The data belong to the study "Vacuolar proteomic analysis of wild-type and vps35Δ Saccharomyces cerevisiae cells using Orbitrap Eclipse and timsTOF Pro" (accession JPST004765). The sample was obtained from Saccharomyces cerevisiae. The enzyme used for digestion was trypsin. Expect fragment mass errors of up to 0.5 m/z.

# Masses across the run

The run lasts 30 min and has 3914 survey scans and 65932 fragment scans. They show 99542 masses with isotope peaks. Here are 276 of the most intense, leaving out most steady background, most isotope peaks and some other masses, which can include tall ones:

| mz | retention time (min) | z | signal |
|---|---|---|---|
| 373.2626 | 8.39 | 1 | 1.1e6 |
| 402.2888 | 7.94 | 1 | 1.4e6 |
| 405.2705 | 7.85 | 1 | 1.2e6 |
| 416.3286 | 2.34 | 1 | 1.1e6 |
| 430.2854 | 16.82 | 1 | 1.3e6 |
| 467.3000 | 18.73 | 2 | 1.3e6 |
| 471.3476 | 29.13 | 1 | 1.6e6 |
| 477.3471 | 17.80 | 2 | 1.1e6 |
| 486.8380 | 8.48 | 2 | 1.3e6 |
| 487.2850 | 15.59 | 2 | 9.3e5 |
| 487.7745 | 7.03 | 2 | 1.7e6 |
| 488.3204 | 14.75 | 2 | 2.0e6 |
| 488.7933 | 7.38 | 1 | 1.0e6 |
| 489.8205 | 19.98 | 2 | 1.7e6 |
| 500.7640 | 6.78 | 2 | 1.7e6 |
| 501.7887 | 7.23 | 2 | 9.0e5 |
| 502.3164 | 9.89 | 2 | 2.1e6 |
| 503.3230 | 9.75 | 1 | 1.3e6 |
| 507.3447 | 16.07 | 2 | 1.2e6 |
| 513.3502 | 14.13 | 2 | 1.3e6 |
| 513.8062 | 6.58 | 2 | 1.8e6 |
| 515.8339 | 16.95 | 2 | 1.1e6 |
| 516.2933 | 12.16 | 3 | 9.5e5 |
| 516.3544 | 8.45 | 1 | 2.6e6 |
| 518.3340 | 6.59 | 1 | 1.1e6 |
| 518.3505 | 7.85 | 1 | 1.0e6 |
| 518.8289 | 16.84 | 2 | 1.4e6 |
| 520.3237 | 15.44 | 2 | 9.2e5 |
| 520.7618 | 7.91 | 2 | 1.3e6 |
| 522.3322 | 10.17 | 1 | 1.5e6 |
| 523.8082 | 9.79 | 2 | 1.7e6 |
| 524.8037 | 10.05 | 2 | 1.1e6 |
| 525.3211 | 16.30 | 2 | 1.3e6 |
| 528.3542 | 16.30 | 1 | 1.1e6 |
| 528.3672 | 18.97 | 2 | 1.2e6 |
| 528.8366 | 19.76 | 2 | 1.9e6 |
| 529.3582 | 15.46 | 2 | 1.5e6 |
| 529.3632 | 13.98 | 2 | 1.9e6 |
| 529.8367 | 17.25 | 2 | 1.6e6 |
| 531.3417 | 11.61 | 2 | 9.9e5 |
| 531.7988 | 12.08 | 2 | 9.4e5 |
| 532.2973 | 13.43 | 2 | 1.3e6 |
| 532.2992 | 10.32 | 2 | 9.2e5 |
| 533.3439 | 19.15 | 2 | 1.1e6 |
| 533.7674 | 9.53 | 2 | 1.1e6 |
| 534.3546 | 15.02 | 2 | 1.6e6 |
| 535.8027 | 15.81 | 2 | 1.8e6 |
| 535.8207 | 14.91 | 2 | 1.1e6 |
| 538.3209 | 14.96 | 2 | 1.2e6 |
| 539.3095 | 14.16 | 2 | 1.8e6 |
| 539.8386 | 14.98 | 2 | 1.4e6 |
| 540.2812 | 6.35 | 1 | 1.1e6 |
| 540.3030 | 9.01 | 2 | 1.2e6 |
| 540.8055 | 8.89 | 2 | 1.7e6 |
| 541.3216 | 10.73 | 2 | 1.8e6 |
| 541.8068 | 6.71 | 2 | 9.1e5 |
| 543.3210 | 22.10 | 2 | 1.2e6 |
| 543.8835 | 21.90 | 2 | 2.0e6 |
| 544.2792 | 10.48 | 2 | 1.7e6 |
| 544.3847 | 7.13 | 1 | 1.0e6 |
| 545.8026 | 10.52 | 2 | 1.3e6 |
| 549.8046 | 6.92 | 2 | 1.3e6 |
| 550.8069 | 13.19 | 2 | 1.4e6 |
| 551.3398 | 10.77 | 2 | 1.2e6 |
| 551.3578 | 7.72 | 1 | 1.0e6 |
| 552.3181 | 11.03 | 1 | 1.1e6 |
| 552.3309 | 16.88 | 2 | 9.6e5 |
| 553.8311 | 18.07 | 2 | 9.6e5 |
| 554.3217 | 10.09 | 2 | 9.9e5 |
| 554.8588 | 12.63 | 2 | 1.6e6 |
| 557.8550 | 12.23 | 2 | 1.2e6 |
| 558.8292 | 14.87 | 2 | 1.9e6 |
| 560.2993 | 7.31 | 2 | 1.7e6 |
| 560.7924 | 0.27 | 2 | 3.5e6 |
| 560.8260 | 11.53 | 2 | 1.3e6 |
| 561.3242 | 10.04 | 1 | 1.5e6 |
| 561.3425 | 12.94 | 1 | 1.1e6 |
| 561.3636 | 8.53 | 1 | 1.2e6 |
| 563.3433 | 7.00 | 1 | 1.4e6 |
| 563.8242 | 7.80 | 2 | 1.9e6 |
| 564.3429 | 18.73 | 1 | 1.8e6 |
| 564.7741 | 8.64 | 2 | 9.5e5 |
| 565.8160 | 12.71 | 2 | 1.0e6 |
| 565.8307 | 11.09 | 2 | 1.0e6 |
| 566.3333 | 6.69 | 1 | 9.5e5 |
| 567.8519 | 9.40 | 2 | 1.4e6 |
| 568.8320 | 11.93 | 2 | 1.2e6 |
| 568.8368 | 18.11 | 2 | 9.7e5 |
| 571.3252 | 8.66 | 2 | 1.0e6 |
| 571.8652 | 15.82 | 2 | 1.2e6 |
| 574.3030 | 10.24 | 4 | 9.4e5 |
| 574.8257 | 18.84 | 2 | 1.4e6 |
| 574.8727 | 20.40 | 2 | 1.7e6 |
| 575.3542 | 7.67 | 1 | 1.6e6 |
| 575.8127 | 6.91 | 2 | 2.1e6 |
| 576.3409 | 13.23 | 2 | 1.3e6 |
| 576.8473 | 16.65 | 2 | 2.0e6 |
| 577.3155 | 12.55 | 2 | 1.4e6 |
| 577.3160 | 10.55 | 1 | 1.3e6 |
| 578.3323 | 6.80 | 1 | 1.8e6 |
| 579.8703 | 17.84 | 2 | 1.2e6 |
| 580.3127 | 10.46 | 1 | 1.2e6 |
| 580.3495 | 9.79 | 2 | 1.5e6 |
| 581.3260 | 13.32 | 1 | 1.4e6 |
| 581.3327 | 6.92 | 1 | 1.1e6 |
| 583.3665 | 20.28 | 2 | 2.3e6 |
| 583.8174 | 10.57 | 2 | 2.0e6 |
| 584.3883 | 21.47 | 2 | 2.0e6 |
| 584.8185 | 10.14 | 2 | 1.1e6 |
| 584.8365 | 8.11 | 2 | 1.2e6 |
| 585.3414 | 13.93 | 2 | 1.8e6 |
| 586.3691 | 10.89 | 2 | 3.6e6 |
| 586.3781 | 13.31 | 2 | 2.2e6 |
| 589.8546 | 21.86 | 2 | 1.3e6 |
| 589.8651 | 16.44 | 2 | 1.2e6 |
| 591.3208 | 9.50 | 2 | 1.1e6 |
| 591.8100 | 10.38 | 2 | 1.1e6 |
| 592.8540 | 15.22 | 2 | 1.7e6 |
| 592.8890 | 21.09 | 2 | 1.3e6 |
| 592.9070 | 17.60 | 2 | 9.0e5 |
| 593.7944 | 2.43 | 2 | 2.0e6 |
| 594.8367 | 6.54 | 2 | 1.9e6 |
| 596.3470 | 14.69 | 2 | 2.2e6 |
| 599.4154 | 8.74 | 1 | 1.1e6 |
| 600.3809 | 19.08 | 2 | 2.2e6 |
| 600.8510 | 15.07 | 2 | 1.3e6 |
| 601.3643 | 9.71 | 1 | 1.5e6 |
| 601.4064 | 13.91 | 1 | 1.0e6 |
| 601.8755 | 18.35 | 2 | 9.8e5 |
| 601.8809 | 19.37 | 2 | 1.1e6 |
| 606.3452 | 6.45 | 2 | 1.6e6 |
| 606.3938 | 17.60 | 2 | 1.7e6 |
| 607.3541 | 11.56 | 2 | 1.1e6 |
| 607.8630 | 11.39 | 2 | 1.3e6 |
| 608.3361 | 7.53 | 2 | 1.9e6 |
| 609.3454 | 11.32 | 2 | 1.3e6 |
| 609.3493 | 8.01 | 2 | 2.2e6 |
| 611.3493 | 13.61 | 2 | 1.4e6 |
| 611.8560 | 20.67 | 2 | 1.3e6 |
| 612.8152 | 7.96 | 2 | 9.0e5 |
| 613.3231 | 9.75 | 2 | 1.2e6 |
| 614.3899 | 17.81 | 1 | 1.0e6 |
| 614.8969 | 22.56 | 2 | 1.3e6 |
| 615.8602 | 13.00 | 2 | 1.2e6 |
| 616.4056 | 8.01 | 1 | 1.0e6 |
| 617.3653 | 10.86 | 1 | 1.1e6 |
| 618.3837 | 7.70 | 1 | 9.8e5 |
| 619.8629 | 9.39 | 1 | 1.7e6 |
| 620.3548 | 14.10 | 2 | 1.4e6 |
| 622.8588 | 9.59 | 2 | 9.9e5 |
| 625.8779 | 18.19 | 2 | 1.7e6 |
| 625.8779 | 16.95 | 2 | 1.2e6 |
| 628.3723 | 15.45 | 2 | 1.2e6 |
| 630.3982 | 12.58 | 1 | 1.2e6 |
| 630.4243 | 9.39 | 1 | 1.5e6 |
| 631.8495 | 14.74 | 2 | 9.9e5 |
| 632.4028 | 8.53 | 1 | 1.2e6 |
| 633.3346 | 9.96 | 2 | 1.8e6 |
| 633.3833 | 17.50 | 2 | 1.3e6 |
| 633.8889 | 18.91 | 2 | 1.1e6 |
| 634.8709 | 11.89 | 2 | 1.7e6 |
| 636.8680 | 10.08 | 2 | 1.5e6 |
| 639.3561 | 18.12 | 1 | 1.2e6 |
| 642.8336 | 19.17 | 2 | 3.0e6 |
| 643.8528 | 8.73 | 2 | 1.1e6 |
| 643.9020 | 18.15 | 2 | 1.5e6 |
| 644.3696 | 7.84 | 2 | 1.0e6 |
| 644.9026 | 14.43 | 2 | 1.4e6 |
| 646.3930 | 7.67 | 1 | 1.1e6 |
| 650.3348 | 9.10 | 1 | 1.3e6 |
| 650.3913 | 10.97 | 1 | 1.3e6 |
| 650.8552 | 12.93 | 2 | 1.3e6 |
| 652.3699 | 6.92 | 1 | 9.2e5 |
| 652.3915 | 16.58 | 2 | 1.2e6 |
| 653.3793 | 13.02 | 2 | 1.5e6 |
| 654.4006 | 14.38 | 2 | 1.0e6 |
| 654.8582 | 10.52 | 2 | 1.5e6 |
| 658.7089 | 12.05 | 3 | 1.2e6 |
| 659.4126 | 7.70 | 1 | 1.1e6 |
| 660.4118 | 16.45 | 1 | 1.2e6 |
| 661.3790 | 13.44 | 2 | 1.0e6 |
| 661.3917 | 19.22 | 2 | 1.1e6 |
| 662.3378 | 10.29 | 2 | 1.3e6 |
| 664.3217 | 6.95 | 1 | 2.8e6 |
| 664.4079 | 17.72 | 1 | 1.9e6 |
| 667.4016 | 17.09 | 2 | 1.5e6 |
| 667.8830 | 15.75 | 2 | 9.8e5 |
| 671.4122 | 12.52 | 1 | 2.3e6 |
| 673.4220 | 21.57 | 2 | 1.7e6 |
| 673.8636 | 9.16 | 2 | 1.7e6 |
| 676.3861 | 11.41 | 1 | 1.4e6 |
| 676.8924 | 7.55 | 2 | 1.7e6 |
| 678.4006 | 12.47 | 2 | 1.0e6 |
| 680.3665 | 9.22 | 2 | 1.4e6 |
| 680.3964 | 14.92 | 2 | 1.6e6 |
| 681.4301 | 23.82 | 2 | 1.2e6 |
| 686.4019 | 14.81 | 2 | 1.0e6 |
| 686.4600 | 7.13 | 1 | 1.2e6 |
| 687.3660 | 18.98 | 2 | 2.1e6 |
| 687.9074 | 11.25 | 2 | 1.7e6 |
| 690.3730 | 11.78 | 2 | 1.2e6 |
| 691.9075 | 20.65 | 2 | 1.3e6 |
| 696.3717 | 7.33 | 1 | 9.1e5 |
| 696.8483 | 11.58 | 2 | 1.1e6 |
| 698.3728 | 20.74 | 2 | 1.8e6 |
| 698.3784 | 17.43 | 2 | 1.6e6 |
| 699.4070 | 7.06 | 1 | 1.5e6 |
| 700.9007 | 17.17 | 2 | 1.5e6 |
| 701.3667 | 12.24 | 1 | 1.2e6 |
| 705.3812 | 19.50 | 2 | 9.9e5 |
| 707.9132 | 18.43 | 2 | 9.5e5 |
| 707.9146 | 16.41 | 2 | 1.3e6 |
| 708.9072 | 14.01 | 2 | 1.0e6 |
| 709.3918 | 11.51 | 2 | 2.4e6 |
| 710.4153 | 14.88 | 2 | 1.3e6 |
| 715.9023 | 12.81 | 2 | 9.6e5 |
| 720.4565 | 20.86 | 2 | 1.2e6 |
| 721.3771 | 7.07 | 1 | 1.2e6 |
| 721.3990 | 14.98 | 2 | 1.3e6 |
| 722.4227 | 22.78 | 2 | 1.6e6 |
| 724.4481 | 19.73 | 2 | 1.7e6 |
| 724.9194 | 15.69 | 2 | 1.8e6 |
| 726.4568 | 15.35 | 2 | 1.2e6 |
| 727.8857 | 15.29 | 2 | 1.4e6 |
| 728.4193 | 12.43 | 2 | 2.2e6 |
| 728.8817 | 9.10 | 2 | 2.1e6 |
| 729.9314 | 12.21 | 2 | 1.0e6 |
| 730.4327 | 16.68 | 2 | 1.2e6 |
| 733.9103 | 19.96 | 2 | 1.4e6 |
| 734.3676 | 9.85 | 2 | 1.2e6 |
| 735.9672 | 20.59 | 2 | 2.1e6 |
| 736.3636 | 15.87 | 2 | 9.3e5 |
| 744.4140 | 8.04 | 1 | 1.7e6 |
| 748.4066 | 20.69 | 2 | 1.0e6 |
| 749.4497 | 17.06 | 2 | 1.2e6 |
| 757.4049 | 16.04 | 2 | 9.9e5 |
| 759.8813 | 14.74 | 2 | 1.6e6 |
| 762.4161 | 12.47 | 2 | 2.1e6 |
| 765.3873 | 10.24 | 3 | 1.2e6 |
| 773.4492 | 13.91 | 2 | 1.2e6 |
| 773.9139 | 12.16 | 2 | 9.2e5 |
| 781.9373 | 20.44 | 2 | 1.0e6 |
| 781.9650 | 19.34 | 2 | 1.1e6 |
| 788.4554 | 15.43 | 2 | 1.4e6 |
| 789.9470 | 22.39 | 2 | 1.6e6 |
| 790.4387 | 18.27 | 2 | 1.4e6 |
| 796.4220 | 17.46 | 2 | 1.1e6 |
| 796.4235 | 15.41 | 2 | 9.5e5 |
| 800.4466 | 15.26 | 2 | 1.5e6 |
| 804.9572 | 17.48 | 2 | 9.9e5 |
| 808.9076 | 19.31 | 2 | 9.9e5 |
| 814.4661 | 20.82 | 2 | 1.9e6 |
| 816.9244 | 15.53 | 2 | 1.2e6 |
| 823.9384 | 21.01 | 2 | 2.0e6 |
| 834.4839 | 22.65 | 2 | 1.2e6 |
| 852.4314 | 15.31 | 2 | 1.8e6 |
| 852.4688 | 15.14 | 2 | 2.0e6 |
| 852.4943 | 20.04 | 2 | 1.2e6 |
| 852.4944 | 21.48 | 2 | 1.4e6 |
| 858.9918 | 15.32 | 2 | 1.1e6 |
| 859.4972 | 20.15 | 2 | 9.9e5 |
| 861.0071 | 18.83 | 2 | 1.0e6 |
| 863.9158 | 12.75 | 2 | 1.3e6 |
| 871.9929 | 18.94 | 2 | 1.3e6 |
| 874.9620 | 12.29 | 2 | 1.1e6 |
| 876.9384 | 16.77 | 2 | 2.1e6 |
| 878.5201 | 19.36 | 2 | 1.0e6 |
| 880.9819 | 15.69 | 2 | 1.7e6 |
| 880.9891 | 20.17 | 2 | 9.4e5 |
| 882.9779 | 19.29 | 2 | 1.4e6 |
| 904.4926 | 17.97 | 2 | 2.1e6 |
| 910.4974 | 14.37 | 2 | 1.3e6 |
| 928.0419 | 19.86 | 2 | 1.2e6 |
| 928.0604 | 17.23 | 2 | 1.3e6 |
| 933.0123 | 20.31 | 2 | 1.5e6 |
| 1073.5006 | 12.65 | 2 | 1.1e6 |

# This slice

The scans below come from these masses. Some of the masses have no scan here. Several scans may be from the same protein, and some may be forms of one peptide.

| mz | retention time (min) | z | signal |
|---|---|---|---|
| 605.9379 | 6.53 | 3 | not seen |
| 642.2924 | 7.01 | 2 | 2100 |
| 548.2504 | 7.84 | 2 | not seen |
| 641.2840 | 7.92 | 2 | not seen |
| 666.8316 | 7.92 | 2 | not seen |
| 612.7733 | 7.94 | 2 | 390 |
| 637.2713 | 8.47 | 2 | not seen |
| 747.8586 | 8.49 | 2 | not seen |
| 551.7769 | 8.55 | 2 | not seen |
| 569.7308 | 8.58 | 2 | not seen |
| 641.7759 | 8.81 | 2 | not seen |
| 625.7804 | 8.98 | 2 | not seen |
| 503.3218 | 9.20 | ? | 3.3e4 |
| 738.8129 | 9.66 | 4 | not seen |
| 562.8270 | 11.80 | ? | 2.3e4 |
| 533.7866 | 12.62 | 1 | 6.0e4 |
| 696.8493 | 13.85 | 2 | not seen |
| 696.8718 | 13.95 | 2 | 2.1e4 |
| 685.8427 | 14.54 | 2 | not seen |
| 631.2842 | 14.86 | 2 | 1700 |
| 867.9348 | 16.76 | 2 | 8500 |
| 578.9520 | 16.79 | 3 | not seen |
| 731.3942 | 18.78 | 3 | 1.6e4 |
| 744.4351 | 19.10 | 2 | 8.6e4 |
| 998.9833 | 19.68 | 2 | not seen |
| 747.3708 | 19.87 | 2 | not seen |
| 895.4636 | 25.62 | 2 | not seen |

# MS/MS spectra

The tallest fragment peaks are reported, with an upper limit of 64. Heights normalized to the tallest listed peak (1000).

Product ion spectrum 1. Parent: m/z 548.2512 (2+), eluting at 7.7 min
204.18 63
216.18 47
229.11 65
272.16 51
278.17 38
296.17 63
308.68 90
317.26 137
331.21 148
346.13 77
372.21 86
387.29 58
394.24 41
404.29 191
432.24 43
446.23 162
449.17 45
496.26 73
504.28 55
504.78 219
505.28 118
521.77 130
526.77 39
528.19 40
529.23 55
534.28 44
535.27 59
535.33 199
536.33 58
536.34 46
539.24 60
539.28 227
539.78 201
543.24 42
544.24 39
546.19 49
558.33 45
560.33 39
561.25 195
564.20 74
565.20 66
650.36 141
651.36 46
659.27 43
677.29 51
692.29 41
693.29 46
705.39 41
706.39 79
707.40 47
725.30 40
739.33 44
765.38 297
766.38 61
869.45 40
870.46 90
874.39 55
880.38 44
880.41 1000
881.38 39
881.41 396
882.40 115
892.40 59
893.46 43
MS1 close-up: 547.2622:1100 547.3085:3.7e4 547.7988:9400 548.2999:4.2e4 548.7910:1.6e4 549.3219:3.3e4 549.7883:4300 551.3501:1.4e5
Peak assignments: 204.18 is y2, 317.26 is y3, 404.29 is y4, 535.33 is y5, 650.36 is y6, 765.38 is y7, 880.41 is y8, 504.78 is y9^2+, 216.18 is b2, 331.21 is b3, 446.23 is b4, 561.25 is b5, 692.29 is b6, 892.40 is b8, 387.29 is y4-NH3, 543.24 is b5-H2O, 874.39 is b8-H2O, 539.28 is parent-H2O^2+, 536.33 is y5 M+1, 651.36 is y6 M+1, 766.38 is y7 M+1, 881.38 is y8 M+1, 893.46 is b8 M+1
Candidates:
1. SKDDDMSLGK	99%

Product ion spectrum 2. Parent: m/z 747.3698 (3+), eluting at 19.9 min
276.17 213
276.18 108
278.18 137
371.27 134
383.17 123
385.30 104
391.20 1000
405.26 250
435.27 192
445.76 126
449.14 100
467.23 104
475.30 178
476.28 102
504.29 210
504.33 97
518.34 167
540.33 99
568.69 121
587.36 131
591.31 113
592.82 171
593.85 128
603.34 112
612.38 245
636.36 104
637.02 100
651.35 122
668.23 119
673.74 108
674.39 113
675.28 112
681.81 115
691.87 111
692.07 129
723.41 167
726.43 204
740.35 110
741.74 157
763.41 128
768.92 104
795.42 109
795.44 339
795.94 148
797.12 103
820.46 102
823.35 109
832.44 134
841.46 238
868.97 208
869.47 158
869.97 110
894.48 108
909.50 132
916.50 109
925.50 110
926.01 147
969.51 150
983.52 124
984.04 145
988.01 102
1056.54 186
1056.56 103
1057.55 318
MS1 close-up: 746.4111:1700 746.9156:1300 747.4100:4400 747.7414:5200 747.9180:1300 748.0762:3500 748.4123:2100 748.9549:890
Peak assignments: 612.38 is y6, 726.43 is y7, 841.46 is y8, 969.51 is y9, 1056.54 is y10, 795.44 is y15^2+, 868.97 is y16^2+, 925.50 is y17^2+, 276.17 is b2, 391.20 is b3, 504.29 is b4, 651.35 is b5, 592.82 is b10^2+, 636.36 is b11^2+, 741.74 is parent-H2O^3+
Candidates:
1. FQDLFVASIYSQDNSAGHIK	90%

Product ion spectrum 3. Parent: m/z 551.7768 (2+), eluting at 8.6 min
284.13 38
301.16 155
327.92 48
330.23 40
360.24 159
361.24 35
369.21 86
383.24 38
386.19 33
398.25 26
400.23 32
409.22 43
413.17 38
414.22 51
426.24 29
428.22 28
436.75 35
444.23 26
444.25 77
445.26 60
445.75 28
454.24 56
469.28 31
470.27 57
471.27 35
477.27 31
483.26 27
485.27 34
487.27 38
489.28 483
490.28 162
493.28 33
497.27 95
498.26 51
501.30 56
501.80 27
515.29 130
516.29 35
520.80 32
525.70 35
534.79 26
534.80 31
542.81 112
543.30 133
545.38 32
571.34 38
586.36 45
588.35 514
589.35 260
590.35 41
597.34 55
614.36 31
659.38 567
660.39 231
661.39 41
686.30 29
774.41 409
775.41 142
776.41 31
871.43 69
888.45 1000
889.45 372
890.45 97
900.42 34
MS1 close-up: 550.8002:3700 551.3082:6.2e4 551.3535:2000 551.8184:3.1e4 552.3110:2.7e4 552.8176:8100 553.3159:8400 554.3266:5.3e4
Peak assignments: 360.24 is y3, 489.28 is y4, 588.35 is y5, 659.38 is y6, 774.41 is y7, 888.45 is y8, 444.25 is b4, 515.29 is b5, 614.36 is b6, 571.34 is y5-NH3, 426.24 is b4-H2O, 497.27 is b5-H2O, 597.34 is b6-NH3, 301.16 is a3, 487.27 is a5, 586.36 is a6, 542.81 is parent-H2O^2+, 361.24 is y3 M+1, 490.28 is y4 M+1, 516.29 is b5 M+1, 589.35 is y5 M+1, 660.39 is y6 M+1, 775.41 is y7 M+1, 889.45 is y8 M+1
Candidates:
1. TLNDAVEQGR	99%

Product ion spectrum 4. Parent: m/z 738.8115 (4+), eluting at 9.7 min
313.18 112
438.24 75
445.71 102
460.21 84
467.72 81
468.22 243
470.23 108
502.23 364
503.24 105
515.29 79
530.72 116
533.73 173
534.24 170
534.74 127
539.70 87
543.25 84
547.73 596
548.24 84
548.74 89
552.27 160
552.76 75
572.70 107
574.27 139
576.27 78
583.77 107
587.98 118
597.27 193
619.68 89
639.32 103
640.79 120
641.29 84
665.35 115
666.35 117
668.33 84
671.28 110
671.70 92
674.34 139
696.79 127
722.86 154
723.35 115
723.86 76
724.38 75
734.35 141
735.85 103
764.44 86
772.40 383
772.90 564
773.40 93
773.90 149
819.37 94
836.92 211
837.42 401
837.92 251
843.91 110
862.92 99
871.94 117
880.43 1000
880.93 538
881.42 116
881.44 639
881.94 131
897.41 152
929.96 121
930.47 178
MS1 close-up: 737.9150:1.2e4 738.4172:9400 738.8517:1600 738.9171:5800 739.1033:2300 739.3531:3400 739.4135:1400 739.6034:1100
Peak assignments: 722.86 is y12^2+, 772.40 is y13^2+, 515.29 is y13^3+, 836.92 is y14^2+, 880.43 is y15^2+, 929.96 is y16^2+, 576.27 is b5, 819.37 is b7, 467.72 is b8^2+, 547.73 is b9^2+, 597.27 is b10^2+, 640.79 is b11^2+
Candidates:
1. YTSHSENDC(cam)VSEVDQQYDHSSSHLK	90%

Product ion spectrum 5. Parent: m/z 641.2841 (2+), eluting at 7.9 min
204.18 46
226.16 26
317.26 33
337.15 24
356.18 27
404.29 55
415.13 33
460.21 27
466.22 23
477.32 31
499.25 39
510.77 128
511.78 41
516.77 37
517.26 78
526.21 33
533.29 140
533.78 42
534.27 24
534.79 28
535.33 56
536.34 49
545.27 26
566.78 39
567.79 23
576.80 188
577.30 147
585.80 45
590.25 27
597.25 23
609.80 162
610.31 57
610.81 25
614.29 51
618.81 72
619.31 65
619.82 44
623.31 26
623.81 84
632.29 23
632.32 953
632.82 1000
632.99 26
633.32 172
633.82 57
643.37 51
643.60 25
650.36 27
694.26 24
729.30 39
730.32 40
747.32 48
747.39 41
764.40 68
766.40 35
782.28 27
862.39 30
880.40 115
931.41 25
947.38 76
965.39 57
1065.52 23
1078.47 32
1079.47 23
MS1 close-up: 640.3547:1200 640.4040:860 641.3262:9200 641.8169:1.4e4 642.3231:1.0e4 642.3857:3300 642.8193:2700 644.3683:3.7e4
Relative to scan 1, this peptide measures about 186.07 Da heavier. Recurring here: scan 1's y2, y3, y4, y5, y6 and y8. Shifted by that mass: scan 1's b3 to 517.26 (b4 here), b5 to 747.32 (b6 here), b8 to 1078.47 (b9 here).
Peak assignments: 204.18 is y2, 317.26 is y3, 404.29 is y4, 535.33 is y5, 650.36 is y6, 880.40 is y8, 1065.52 is y9, 533.29 is y9^2+, 576.80 is y10^2+, 517.26 is b4, 747.32 is b6, 965.39 is b8, 1078.47 is b9, 862.39 is y8-H2O, 499.25 is b4-H2O, 614.29 is b5-H2O, 729.30 is b6-H2O, 730.32 is b6-NH3, 947.38 is b8-H2O, 1079.47 is b9 M+1
Candidates:
1. ESK(cam)DDDMSLGK	75%
2. anything else	25%

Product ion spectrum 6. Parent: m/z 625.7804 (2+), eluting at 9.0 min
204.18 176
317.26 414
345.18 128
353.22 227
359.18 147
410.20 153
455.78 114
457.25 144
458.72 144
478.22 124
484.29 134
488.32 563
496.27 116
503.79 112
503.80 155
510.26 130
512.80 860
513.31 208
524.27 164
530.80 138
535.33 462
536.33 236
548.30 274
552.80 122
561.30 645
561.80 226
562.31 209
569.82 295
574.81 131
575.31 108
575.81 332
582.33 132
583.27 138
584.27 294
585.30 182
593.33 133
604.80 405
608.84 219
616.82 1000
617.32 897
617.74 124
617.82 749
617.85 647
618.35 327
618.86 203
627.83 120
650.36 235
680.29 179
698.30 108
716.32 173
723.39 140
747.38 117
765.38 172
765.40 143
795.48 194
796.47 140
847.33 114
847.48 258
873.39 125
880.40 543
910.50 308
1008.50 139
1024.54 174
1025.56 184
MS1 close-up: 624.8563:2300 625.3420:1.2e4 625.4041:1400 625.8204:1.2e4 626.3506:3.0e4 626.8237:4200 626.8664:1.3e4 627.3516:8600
Compared with scan 1, the neutral mass is about 155.06 Da heavier. Recurring here: scan 1's y2, y3, y5, y6, y7 and y8. Shifted by that mass: that scan's b5 to 716.32 (b6 here), b6 to 847.48 (b7 here).
Peak assignments: 204.18 is y2, 317.26 is y3, 535.33 is y5, 650.36 is y6, 765.38 is y7, 880.40 is y8, 1008.50 is y9, 548.30 is y10^2+, 716.32 is b6, 847.48 is b7, 747.38 is y7-H2O, 353.22 is b3-H2O, 583.27 is b5-H2O, 584.27 is b5-NH3, 698.30 is b6-H2O, 616.82 is parent-H2O^2+
Candidates:
1. (+26)-ESKDDDMSLGK	80%
2. anything else	20%

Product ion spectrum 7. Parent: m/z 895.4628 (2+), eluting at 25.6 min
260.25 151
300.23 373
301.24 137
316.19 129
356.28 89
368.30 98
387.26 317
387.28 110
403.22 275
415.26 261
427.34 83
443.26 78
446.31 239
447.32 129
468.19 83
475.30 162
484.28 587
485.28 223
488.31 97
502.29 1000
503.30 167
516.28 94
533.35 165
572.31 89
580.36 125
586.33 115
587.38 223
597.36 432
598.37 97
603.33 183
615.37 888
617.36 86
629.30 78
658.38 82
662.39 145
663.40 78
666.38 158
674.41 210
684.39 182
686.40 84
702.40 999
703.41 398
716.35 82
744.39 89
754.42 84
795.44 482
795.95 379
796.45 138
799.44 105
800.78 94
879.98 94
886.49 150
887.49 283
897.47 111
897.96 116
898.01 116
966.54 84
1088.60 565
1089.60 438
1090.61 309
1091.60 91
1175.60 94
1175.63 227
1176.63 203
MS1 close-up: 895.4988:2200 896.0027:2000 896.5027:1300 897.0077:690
Peak assignments: 260.25 is y2, 446.31 is y3, 533.35 is y4, 662.39 is y5, 1088.60 is y9, 1175.63 is y10, 795.44 is y14^2+, 300.23 is b3, 387.26 is b4, 502.29 is b5, 615.37 is b6, 702.40 is b7, 799.44 is b8, 629.30 is b12^2+, 516.28 is y4-NH3, 484.28 is b5-H2O, 597.36 is b6-H2O, 684.39 is b7-H2O, 587.38 is a6, 674.41 is a7, 485.28 is b5-H2O M+1, 503.30 is b5 M+1, 598.37 is b6-H2O M+1, 663.40 is y5 M+1, 703.41 is b7 M+1, 1089.60 is y9 M+1, 1176.63 is y10 M+1
Candidates:
1. SLVSDLSPSELESWLK	99%

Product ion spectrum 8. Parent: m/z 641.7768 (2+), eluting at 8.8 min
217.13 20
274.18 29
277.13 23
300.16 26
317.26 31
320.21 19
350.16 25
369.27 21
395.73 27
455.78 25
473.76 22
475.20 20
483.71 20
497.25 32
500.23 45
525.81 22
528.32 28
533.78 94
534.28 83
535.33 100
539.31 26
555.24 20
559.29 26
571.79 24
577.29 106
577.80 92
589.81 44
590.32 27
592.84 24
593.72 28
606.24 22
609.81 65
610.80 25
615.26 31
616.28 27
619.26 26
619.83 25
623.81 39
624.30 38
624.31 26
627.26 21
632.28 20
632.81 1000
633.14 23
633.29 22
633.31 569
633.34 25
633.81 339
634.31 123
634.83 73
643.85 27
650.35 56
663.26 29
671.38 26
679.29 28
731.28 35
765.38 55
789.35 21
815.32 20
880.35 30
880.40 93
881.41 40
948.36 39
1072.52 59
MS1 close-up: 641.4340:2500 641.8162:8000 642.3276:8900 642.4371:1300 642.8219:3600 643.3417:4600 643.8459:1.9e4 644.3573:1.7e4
Relative to scan 1, the neutral mass is about 187.05 Da heavier. Recurring here: that scan's y3, y5, y6, y7 and y8.
Peak assignments: 317.26 is y3, 535.33 is y5, 650.35 is y6, 765.38 is y7, 880.40 is y8, 533.78 is y9^2+, 577.29 is y10^2+, 217.13 is b2, 500.23 is b4-H2O, 615.26 is b5-H2O, 731.28 is b6-NH3, 948.36 is b8-H2O, 632.81 is parent-H2O^2+, 881.41 is y8 M+1
Candidates:
1. ESK(cm)DDDMSLGK	75%
2. anything else	25%

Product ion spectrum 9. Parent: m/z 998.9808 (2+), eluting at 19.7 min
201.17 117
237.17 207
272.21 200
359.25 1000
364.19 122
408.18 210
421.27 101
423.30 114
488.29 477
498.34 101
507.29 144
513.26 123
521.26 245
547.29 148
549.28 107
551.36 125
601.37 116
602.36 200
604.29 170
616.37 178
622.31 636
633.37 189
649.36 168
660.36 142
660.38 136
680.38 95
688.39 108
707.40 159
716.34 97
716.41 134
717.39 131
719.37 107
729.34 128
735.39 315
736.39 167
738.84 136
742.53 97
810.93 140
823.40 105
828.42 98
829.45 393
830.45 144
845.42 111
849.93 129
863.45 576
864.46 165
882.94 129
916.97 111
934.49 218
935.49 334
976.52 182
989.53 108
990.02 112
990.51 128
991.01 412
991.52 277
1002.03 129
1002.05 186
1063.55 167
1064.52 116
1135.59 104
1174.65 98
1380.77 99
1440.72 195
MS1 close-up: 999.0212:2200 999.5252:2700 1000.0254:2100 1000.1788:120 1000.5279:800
Peak assignments: 272.21 is y2, 359.25 is y3, 488.29 is y4, 601.37 is y5, 829.45 is y7, 976.52 is y8, 1063.55 is y9, 688.39 is y12^2+, 507.29 is b4, 622.31 is b5, 735.39 is b6, 863.45 is b7, 934.49 is b8, 604.29 is b5-H2O, 845.42 is b7-H2O, 707.40 is a6, 990.02 is parent-H2O^2+, 736.39 is b6 M+1, 830.45 is y7 M+1, 864.46 is b7 M+1, 1064.52 is y9 M+1
Candidates:
1. ITYEDIQASFNNIESPR	99%

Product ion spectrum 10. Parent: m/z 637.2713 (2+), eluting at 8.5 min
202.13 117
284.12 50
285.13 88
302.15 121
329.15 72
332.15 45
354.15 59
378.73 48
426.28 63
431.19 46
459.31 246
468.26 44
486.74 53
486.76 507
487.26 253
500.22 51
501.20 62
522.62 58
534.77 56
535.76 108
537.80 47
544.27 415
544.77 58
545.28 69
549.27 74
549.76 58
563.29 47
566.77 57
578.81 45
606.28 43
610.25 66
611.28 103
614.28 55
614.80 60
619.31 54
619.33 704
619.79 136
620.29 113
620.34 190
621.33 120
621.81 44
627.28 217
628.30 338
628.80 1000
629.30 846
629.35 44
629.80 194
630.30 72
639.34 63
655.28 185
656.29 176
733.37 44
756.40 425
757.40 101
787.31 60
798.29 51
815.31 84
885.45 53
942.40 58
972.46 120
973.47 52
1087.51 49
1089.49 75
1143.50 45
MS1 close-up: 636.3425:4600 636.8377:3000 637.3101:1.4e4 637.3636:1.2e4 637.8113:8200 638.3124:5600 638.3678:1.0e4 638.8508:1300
Peak assignments: 459.31 is y5, 619.33 is y6, 756.40 is y7, 378.73 is y7^2+, 885.45 is y8, 972.46 is y9, 486.76 is y9^2+, 1087.51 is y10, 544.27 is y10^2+, 302.15 is b2, 655.28 is b5, 815.31 is b6, 284.12 is b2-H2O, 285.13 is b2-NH3, 500.22 is b4-H2O, 501.20 is b4-NH3, 627.28 is a5, 787.31 is a6, 628.30 is parent-H2O^2+, 757.40 is y7 M+1, 973.47 is y9 M+1
Candidates:
1. WDSEHC(cam)GGGLR	99%

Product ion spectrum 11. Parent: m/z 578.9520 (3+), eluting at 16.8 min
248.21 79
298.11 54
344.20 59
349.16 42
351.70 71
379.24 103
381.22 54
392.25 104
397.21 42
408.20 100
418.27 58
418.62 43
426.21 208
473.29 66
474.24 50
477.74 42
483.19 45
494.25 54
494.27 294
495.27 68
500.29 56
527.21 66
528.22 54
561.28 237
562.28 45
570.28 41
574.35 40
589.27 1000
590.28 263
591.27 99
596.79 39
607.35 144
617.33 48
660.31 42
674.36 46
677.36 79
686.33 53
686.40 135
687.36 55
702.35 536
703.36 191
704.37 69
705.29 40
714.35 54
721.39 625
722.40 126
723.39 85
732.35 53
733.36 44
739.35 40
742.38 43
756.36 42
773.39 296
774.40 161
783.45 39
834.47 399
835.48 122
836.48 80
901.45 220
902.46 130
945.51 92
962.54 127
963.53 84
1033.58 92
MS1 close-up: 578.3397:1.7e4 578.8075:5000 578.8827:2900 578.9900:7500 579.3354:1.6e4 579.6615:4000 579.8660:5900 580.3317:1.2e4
Peak assignments: 248.21 is y2, 379.24 is y3, 494.27 is y4, 607.35 is y5, 721.39 is y6, 834.47 is y7, 962.54 is y8, 1033.58 is y9, 426.21 is b4, 589.27 is b5, 702.35 is b6, 351.70 is b6^2+, 773.39 is b7, 901.45 is b8, 945.51 is y8-NH3, 408.20 is b4-H2O, 561.28 is a5, 674.36 is a6, 495.27 is y4 M+1, 722.40 is y6 M+1, 774.40 is b7 M+1, 835.48 is y7 M+1, 902.46 is b8 M+1, 963.53 is y8 M+1
Candidates:
1. SHSNYLAQINIDMTK	99%

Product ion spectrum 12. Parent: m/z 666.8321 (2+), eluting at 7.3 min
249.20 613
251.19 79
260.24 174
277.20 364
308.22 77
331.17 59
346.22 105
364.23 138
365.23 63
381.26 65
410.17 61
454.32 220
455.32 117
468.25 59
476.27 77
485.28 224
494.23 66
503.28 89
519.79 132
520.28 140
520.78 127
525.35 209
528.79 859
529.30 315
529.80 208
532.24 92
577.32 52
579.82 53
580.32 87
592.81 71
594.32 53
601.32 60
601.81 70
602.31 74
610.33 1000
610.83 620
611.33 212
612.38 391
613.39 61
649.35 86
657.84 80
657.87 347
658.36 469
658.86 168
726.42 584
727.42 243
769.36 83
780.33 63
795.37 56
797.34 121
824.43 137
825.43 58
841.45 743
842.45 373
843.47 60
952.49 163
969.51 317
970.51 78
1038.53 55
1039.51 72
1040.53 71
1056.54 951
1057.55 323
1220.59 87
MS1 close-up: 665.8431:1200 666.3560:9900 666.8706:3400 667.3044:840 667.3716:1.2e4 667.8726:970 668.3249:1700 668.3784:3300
Compared with scan 2, this peptide measures about 907.44 Da lighter. The peaks in common include scan 2's y6, y7, y8, y9 and y10.
Peak assignments: 260.24 is y2, 454.32 is y4, 525.35 is y5, 612.38 is y6, 726.42 is y7, 841.45 is y8, 969.51 is y9, 485.28 is y9^2+, 1056.54 is y10, 528.79 is y10^2+, 610.33 is y11^2+, 277.20 is b2, 364.23 is b3, 594.32 is y6-H2O, 824.43 is y8-NH3, 952.49 is y9-NH3, 476.27 is y9-H2O^2+, 1038.53 is y10-H2O, 1039.51 is y10-NH3, 519.79 is y10-H2O^2+, 601.32 is y11-H2O^2+, 346.22 is b3-H2O, 249.20 is a2, 780.33 is a7, 657.87 is parent-H2O^2+, 613.39 is y6 M+1, 727.42 is y7 M+1, 825.43 is y8-NH3 M+1, 842.45 is y8 M+1, 970.51 is y9 M+1, 1057.55 is y10 M+1
Candidates:
1. IYSQDNSAGHIK	99%

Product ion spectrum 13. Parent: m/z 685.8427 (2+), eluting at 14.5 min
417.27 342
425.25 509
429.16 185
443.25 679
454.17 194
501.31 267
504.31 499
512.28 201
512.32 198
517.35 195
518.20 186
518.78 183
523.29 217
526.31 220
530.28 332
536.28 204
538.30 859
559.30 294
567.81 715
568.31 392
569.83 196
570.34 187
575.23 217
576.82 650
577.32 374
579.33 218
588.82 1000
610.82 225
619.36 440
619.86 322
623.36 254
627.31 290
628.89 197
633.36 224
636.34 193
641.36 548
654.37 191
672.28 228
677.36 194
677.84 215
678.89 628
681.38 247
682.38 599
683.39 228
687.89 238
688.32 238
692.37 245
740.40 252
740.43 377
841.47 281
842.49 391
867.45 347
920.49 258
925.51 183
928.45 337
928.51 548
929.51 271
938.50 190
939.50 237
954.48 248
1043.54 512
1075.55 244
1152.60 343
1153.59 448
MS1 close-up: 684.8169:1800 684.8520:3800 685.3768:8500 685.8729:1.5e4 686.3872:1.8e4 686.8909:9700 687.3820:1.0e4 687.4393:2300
Peak assignments: 417.27 is y4, 504.31 is y5, 641.36 is y6, 740.43 is y7, 841.47 is y8, 928.51 is y9, 1043.54 is y10, 636.34 is y12^2+, 443.25 is b4, 530.28 is b5, 867.45 is b8, 954.48 is b9, 1152.60 is b11, 576.82 is b11^2+, 623.36 is y6-H2O, 425.25 is b4-H2O, 512.28 is b5-H2O, 929.51 is y9 M+1
Candidates:
1. VDLDSTVHSPTIS	99%

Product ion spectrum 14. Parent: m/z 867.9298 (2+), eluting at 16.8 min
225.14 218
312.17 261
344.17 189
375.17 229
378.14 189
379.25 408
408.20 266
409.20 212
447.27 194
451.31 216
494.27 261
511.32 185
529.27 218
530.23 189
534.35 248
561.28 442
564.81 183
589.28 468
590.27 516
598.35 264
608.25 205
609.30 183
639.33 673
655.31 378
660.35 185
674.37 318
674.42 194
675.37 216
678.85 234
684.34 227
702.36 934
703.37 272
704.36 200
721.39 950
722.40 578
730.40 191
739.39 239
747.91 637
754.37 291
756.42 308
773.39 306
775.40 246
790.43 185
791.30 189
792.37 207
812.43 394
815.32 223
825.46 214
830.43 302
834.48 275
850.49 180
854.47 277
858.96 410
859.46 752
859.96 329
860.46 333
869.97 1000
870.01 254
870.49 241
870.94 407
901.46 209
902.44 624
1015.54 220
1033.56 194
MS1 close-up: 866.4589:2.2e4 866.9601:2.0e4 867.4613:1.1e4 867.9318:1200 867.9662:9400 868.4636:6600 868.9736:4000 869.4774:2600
The same neutral mass as scan 11, at another charge and at about the same time. The peaks in common include that scan's b6, b7, b8, y3, y4, y6, y7 and y9.
Peak assignments: 379.25 is y3, 494.27 is y4, 721.39 is y6, 834.48 is y7, 1033.56 is y9, 655.31 is y11^2+, 225.14 is b2, 312.17 is b3, 589.28 is b5, 702.36 is b6, 773.39 is b7, 901.46 is b8, 1015.54 is y9-H2O, 408.20 is b4-H2O, 684.34 is b6-H2O, 561.28 is a5, 674.37 is a6, 564.81 is b10^2+ or y10-H2O^2+, 858.96 is parent-H2O^2+, 722.40 is y6 M+1
Candidates:
1. SHSNYLAQINIDMTK	99%

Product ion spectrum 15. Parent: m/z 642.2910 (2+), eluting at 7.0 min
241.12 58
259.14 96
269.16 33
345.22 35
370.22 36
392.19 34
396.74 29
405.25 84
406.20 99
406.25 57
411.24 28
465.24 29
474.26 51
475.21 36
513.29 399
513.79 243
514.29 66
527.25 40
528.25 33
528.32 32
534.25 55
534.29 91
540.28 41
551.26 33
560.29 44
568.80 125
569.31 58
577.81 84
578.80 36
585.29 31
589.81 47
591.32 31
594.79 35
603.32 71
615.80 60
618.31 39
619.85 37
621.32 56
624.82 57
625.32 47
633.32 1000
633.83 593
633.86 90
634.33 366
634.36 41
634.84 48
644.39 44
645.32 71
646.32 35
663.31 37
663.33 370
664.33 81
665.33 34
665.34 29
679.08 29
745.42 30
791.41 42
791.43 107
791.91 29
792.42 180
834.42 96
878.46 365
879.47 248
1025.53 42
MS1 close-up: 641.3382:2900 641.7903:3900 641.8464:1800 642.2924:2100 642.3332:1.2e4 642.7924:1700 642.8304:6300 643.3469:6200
Peak assignments: 405.25 is y3, 534.29 is y4, 663.33 is y5, 791.43 is y6, 878.46 is y7, 1025.53 is y8, 513.29 is y8^2+, 577.81 is y9^2+, 259.14 is b2, 406.20 is b3, 621.32 is b5, 645.32 is y5-H2O, 568.80 is y9-H2O^2+, 241.12 is b2-H2O, 603.32 is b5-H2O, 465.24 is a4, 633.32 is parent-H2O^2+, 664.33 is y5 M+1
Candidates:
1. EEFSKEETER	99%

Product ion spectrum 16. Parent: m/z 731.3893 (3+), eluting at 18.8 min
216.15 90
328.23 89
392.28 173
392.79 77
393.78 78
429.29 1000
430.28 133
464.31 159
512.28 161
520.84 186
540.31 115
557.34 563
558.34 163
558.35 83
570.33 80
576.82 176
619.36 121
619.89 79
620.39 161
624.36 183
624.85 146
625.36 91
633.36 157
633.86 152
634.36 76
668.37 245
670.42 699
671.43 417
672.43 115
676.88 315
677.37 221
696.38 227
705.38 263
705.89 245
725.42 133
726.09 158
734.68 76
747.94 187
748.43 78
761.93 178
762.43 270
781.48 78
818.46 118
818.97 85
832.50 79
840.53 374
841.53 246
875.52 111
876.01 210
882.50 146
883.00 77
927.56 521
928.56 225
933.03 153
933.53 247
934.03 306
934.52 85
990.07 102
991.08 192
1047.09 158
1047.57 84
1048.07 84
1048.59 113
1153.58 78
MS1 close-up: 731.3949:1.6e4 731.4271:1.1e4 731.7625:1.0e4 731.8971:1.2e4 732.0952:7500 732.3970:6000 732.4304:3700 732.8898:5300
Peak assignments: 429.29 is y4, 557.34 is y5, 670.42 is y6, 392.28 is y7^2+, 840.53 is y8, 927.56 is y9, 464.31 is y9^2+, 520.84 is y10^2+, 619.89 is y12^2+, 781.48 is y15^2+, 875.52 is y17^2+, 933.03 is y18^2+, 1047.09 is y20^2+, 328.23 is b3, 576.82 is b11^2+, 633.36 is b12^2+, 676.88 is b13^2+, 705.38 is b14^2+, 761.93 is b15^2+, 818.46 is b16^2+, 882.50 is b17^2+, 540.31 is y5-NH3, 512.28 is b5-H2O, 624.36 is b12-H2O^2+, 696.38 is b14-H2O^2+, 725.42 is parent-H2O^3+, 430.28 is y4 M+1, 558.34 is y5 M+1, 841.53 is y8 M+1, 928.56 is y9 M+1
Candidates:
1. VDLDSTVHSPTISGLLQPGQK	99%

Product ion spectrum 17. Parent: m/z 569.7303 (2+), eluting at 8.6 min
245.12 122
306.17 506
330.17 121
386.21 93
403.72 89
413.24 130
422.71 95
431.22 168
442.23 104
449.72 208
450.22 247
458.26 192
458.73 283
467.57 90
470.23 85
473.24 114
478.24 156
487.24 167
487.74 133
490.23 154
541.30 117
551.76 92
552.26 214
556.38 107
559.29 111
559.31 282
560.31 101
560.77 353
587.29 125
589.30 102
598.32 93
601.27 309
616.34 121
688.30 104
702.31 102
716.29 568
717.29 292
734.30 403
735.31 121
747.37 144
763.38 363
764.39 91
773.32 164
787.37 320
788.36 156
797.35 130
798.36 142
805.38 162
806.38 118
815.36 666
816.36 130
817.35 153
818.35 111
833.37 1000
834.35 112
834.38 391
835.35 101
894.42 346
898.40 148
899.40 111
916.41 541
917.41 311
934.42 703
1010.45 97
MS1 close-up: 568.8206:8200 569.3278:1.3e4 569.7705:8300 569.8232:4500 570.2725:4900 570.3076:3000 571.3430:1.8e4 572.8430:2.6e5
Peak assignments: 306.17 is y3, 763.38 is y7, 894.42 is y8, 245.12 is b2, 734.30 is b6, 833.37 is b7, 934.42 is b8, 487.24 is b4-NH3, 601.27 is b5-H2O, 716.29 is b6-H2O, 815.36 is b7-H2O, 916.41 is b8-H2O, 805.38 is a7, 560.77 is parent-H2O^2+, 735.31 is b6 M+1, 764.39 is y7 M+1, 834.35 is b7 M+1, 917.41 is b8-H2O M+1
Candidates:
1. EDMKDDVTGE	99%

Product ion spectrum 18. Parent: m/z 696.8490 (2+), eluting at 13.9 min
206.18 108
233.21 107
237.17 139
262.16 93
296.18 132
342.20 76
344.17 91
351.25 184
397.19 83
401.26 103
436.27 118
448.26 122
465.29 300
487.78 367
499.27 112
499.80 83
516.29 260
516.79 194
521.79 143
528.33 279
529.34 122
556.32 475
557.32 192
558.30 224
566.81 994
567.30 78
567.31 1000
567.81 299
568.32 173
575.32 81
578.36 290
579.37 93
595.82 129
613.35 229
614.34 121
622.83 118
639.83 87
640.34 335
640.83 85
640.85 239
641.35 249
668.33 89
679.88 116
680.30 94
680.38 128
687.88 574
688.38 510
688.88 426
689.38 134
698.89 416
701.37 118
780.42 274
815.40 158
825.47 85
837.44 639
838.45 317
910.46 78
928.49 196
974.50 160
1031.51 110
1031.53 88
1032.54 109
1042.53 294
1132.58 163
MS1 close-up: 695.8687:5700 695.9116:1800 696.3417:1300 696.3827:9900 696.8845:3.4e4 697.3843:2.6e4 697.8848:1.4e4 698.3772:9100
Peak assignments: 351.25 is y3, 465.29 is y4, 578.36 is y5, 780.42 is y7, 837.44 is y8, 974.50 is y9, 487.78 is y9^2+, 1031.51 is y10, 516.29 is y10^2+, 1132.58 is y11, 566.81 is y11^2+, 640.34 is y12^2+, 556.32 is b5, 613.35 is b6, 815.40 is b8, 928.49 is b9, 1042.53 is b10, 448.26 is y4-NH3, 344.17 is b3-H2O, 401.26 is b4-H2O, 910.46 is b9-H2O, 233.21 is a2, 528.33 is a5, 687.88 is parent-H2O^2+, 557.32 is b5 M+1, 579.37 is y5 M+1, 614.34 is b6 M+1, 838.45 is y8 M+1
Candidates:
1. LFTGHGSDINFGK	99%

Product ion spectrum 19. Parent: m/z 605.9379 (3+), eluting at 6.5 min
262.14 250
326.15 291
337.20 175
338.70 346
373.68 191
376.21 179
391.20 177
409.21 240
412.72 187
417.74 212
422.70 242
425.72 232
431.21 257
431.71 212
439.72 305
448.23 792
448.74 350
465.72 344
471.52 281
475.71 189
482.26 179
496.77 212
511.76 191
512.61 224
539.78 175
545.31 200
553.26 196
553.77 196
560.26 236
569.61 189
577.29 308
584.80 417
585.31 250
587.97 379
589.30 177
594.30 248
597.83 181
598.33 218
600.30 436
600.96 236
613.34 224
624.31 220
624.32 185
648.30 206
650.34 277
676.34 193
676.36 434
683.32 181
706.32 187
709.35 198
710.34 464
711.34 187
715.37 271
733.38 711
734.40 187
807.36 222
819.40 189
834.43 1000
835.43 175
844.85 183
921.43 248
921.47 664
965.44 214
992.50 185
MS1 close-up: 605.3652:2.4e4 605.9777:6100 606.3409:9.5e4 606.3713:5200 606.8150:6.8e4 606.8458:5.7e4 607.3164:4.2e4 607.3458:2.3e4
Peak assignments: 577.29 is y5, 676.36 is y6, 338.70 is y6^2+, 733.38 is y7, 834.43 is y8, 417.74 is y8^2+, 921.47 is y9, 992.50 is y10, 496.77 is y10^2+, 553.77 is y11^2+, 482.26 is b4, 710.34 is b6, 412.72 is b7^2+, 448.23 is b8^2+, 560.26 is y5-NH3, 715.37 is y7-H2O, 807.36 is b7-NH3, 600.30 is parent-H2O^3+, 711.34 is b6 M+1, 734.40 is y7 M+1
Candidates:
1. MNHVNNNASTGVNDNSK	99%

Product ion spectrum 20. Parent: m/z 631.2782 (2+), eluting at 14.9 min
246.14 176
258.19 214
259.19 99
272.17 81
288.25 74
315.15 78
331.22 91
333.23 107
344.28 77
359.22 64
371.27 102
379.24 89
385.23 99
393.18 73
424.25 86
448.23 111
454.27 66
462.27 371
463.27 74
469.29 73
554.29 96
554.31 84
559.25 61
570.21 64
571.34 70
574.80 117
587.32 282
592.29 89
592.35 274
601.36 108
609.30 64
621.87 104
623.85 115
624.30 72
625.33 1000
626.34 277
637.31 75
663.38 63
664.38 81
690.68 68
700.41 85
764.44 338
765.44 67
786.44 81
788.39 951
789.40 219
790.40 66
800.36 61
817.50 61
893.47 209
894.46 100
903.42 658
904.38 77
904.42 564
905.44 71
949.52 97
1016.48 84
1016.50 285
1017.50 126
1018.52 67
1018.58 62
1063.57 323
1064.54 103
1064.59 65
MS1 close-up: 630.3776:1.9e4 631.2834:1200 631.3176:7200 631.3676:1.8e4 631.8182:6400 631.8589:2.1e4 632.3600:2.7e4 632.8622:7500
Peak assignments: 333.23 is y3, 462.27 is y4, 625.33 is y5, 788.39 is y6, 903.42 is y7, 1016.50 is y8, 246.14 is b3, 359.22 is b4, 637.31 is b6, 800.36 is b7, 258.19 is y2-H2O, 315.15 is y3-H2O, 331.22 is a4, 609.30 is a6, 463.27 is y4 M+1, 626.34 is y5 M+1, 789.40 is y6 M+1, 904.38 is y7 M+1, 1017.50 is y8 M+1
Candidates:
1. GGMLDYYEGTR	99%

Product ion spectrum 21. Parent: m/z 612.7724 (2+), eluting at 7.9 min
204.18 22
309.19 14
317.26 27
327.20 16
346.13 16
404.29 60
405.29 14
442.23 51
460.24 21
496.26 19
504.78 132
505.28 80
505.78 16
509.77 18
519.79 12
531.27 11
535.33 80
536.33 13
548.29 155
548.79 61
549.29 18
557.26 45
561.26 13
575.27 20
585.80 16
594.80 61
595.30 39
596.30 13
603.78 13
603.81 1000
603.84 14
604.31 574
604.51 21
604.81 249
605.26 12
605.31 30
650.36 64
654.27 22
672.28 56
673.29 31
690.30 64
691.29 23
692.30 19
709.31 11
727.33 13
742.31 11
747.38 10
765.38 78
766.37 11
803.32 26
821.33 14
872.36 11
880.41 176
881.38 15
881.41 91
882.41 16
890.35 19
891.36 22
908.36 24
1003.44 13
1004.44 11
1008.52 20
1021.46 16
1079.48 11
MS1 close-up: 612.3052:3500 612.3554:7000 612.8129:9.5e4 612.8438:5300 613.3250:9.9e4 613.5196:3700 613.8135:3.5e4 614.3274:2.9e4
Compared with scan 1, the neutral mass is about 129.04 Da heavier. Recurring here: that scan's y2, y4, y5, y6, y7, y8 and y9^2+. Shifted by that mass: that scan's b3 to 460.24 (b4 here), b5 to 690.30 (b6 here).
Peak assignments: 204.18 is y2, 404.29 is y4, 535.33 is y5, 650.36 is y6, 765.38 is y7, 880.41 is y8, 504.78 is y9^2+, 548.29 is y10^2+, 460.24 is b4, 690.30 is b6, 908.36 is b8, 442.23 is b4-H2O, 557.26 is b5-H2O, 672.28 is b6-H2O, 803.32 is b7-H2O, 891.36 is b8-NH3, 603.81 is parent-H2O^2+, 405.29 is y4 M+1, 536.33 is y5 M+1, 691.29 is b6 M+1, 766.37 is y7 M+1, 881.38 is y8 M+1
Candidates:
1. ESKDDDMSLGK	99%

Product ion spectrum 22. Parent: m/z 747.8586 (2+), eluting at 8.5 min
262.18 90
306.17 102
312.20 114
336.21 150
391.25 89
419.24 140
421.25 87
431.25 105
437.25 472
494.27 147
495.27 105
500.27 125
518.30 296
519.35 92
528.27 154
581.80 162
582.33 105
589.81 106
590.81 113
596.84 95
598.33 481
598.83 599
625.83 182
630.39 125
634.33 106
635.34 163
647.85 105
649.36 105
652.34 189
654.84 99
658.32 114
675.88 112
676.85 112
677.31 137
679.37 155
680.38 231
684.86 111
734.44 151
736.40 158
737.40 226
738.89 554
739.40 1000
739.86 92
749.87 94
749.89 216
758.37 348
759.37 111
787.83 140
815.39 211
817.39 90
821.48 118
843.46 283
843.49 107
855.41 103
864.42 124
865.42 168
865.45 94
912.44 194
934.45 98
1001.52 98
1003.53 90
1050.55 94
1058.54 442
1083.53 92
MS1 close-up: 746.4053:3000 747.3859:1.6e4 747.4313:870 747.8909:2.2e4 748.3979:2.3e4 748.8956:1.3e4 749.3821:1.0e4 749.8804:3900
Peak assignments: 262.18 is y2, 518.30 is y5, 843.46 is y8, 1001.52 is y10, 1058.54 is y11, 598.33 is y12^2+, 647.85 is y13^2+, 437.25 is b4, 494.27 is b5, 652.34 is b7, 864.42 is b9, 500.27 is y5-H2O, 419.24 is b4-H2O, 634.33 is b7-H2O, 738.89 is parent-H2O^2+, 519.35 is y5 M+1
Candidates:
1. EAVHGSAPDIAGQDK	99%

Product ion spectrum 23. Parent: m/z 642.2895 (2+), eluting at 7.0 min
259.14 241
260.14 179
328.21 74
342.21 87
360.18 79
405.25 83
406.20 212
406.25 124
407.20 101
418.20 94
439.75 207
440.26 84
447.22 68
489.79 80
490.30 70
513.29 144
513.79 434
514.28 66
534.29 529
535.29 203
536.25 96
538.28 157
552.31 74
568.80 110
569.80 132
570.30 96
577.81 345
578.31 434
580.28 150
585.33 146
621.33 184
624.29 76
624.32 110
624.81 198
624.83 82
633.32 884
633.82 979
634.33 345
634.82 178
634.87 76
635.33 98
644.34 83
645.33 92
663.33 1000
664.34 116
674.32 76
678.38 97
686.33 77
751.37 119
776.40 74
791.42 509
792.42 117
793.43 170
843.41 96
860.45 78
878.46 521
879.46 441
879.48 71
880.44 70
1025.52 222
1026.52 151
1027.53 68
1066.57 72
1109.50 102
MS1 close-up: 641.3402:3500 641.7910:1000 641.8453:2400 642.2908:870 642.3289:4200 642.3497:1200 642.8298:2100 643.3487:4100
Same precursor as scan 15 and at about the same time. Recurring here: that scan's y3, y4, y5, y6, y7, y8, y8^2+ and y9^2+.
Peak assignments: 405.25 is y3, 534.29 is y4, 663.33 is y5, 791.42 is y6, 878.46 is y7, 439.75 is y7^2+, 1025.52 is y8, 513.29 is y8^2+, 577.81 is y9^2+, 259.14 is b2, 406.20 is b3, 621.33 is b5, 1109.50 is b9, 645.33 is y5-H2O, 860.45 is y7-H2O, 633.32 is parent-H2O^2+, 535.29 is y4 M+1, 664.34 is y5 M+1, 792.42 is y6 M+1, 1026.52 is y8 M+1
Candidates:
1. EEFSKEETER	99%

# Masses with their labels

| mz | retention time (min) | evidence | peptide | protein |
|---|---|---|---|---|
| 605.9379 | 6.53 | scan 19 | MNHVNNNASTGVNDNSK | MNR2 |
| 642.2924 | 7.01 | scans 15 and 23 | EEFSKEETER | MNR2 |
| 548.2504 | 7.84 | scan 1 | SKDDDMSLGK | VMA16 |
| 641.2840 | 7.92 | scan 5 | ESK(cam)DDDMSLGK (uncertain) | VMA16, if the peptide is right |
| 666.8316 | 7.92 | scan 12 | IYSQDNSAGHIK | MNR2 |
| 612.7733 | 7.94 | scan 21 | ESKDDDMSLGK | VMA16 |
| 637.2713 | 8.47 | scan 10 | WDSEHC(cam)GGGLR | DFG5 |
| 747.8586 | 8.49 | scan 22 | EAVHGSAPDIAGQDK | IDH2 |
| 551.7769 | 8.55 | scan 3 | TLNDAVEQGR | STI1 |
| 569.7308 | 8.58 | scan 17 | EDMKDDVTGE | ADK1 |
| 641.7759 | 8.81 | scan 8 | ESK(cm)DDDMSLGK (uncertain) | VMA16, if the peptide is right |
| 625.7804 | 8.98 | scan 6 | (+26)-ESKDDDMSLGK (uncertain) | VMA16, if the peptide is right |
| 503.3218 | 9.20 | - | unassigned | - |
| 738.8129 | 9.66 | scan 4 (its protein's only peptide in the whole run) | YTSHSENDC(cam)VSEVDQQYDHSSSHLK | NEM1 (rests on one peptide) |
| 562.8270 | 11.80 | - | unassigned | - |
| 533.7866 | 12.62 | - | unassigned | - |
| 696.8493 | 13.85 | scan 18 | LFTGHGSDINFGK | VMA16 |
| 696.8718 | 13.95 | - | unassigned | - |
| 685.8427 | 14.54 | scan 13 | VDLDSTVHSPTIS | MNR2 |
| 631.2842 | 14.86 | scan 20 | GGMLDYYEGTR | DFG5 |
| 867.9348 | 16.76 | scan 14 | SHSNYLAQINIDMTK | MNR2 |
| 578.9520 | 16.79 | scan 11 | SHSNYLAQINIDMTK | MNR2 |
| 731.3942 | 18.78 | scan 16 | VDLDSTVHSPTISGLLQPGQK | MNR2 |
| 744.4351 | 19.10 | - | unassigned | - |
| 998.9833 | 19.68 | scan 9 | ITYEDIQASFNNIESPR | RXT3 |
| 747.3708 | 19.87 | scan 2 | FQDLFVASIYSQDNSAGHIK | MNR2 |
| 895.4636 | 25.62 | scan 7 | SLVSDLSPSELESWLK | MNR2 |

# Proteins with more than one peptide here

- Scans 1, 18 and 21: 3 peptides of V-type proton ATPase subunit c'' (VMA16, P23968). These scans cover residues 4-14 and 37-49 of its 213 residues. Scans 5, 6 and 8 may belong here too.
- Scans 2, 7, 11, 12, 13, 14, 15, 16, 19 and 23: 8 peptides of Manganese resistance protein MNR2 (MNR2, P35724). These scans cover residues 146-161, 196-212, 282-291, 416-456 and 885-899 of its 969 residues.
- Scans 10 and 20: 2 peptides of Mannan endo-1,6-alpha-mannosidase DFG5 (DFG5, Q05031). These scans cover residues 46-56 and 164-174 of its 458 residues.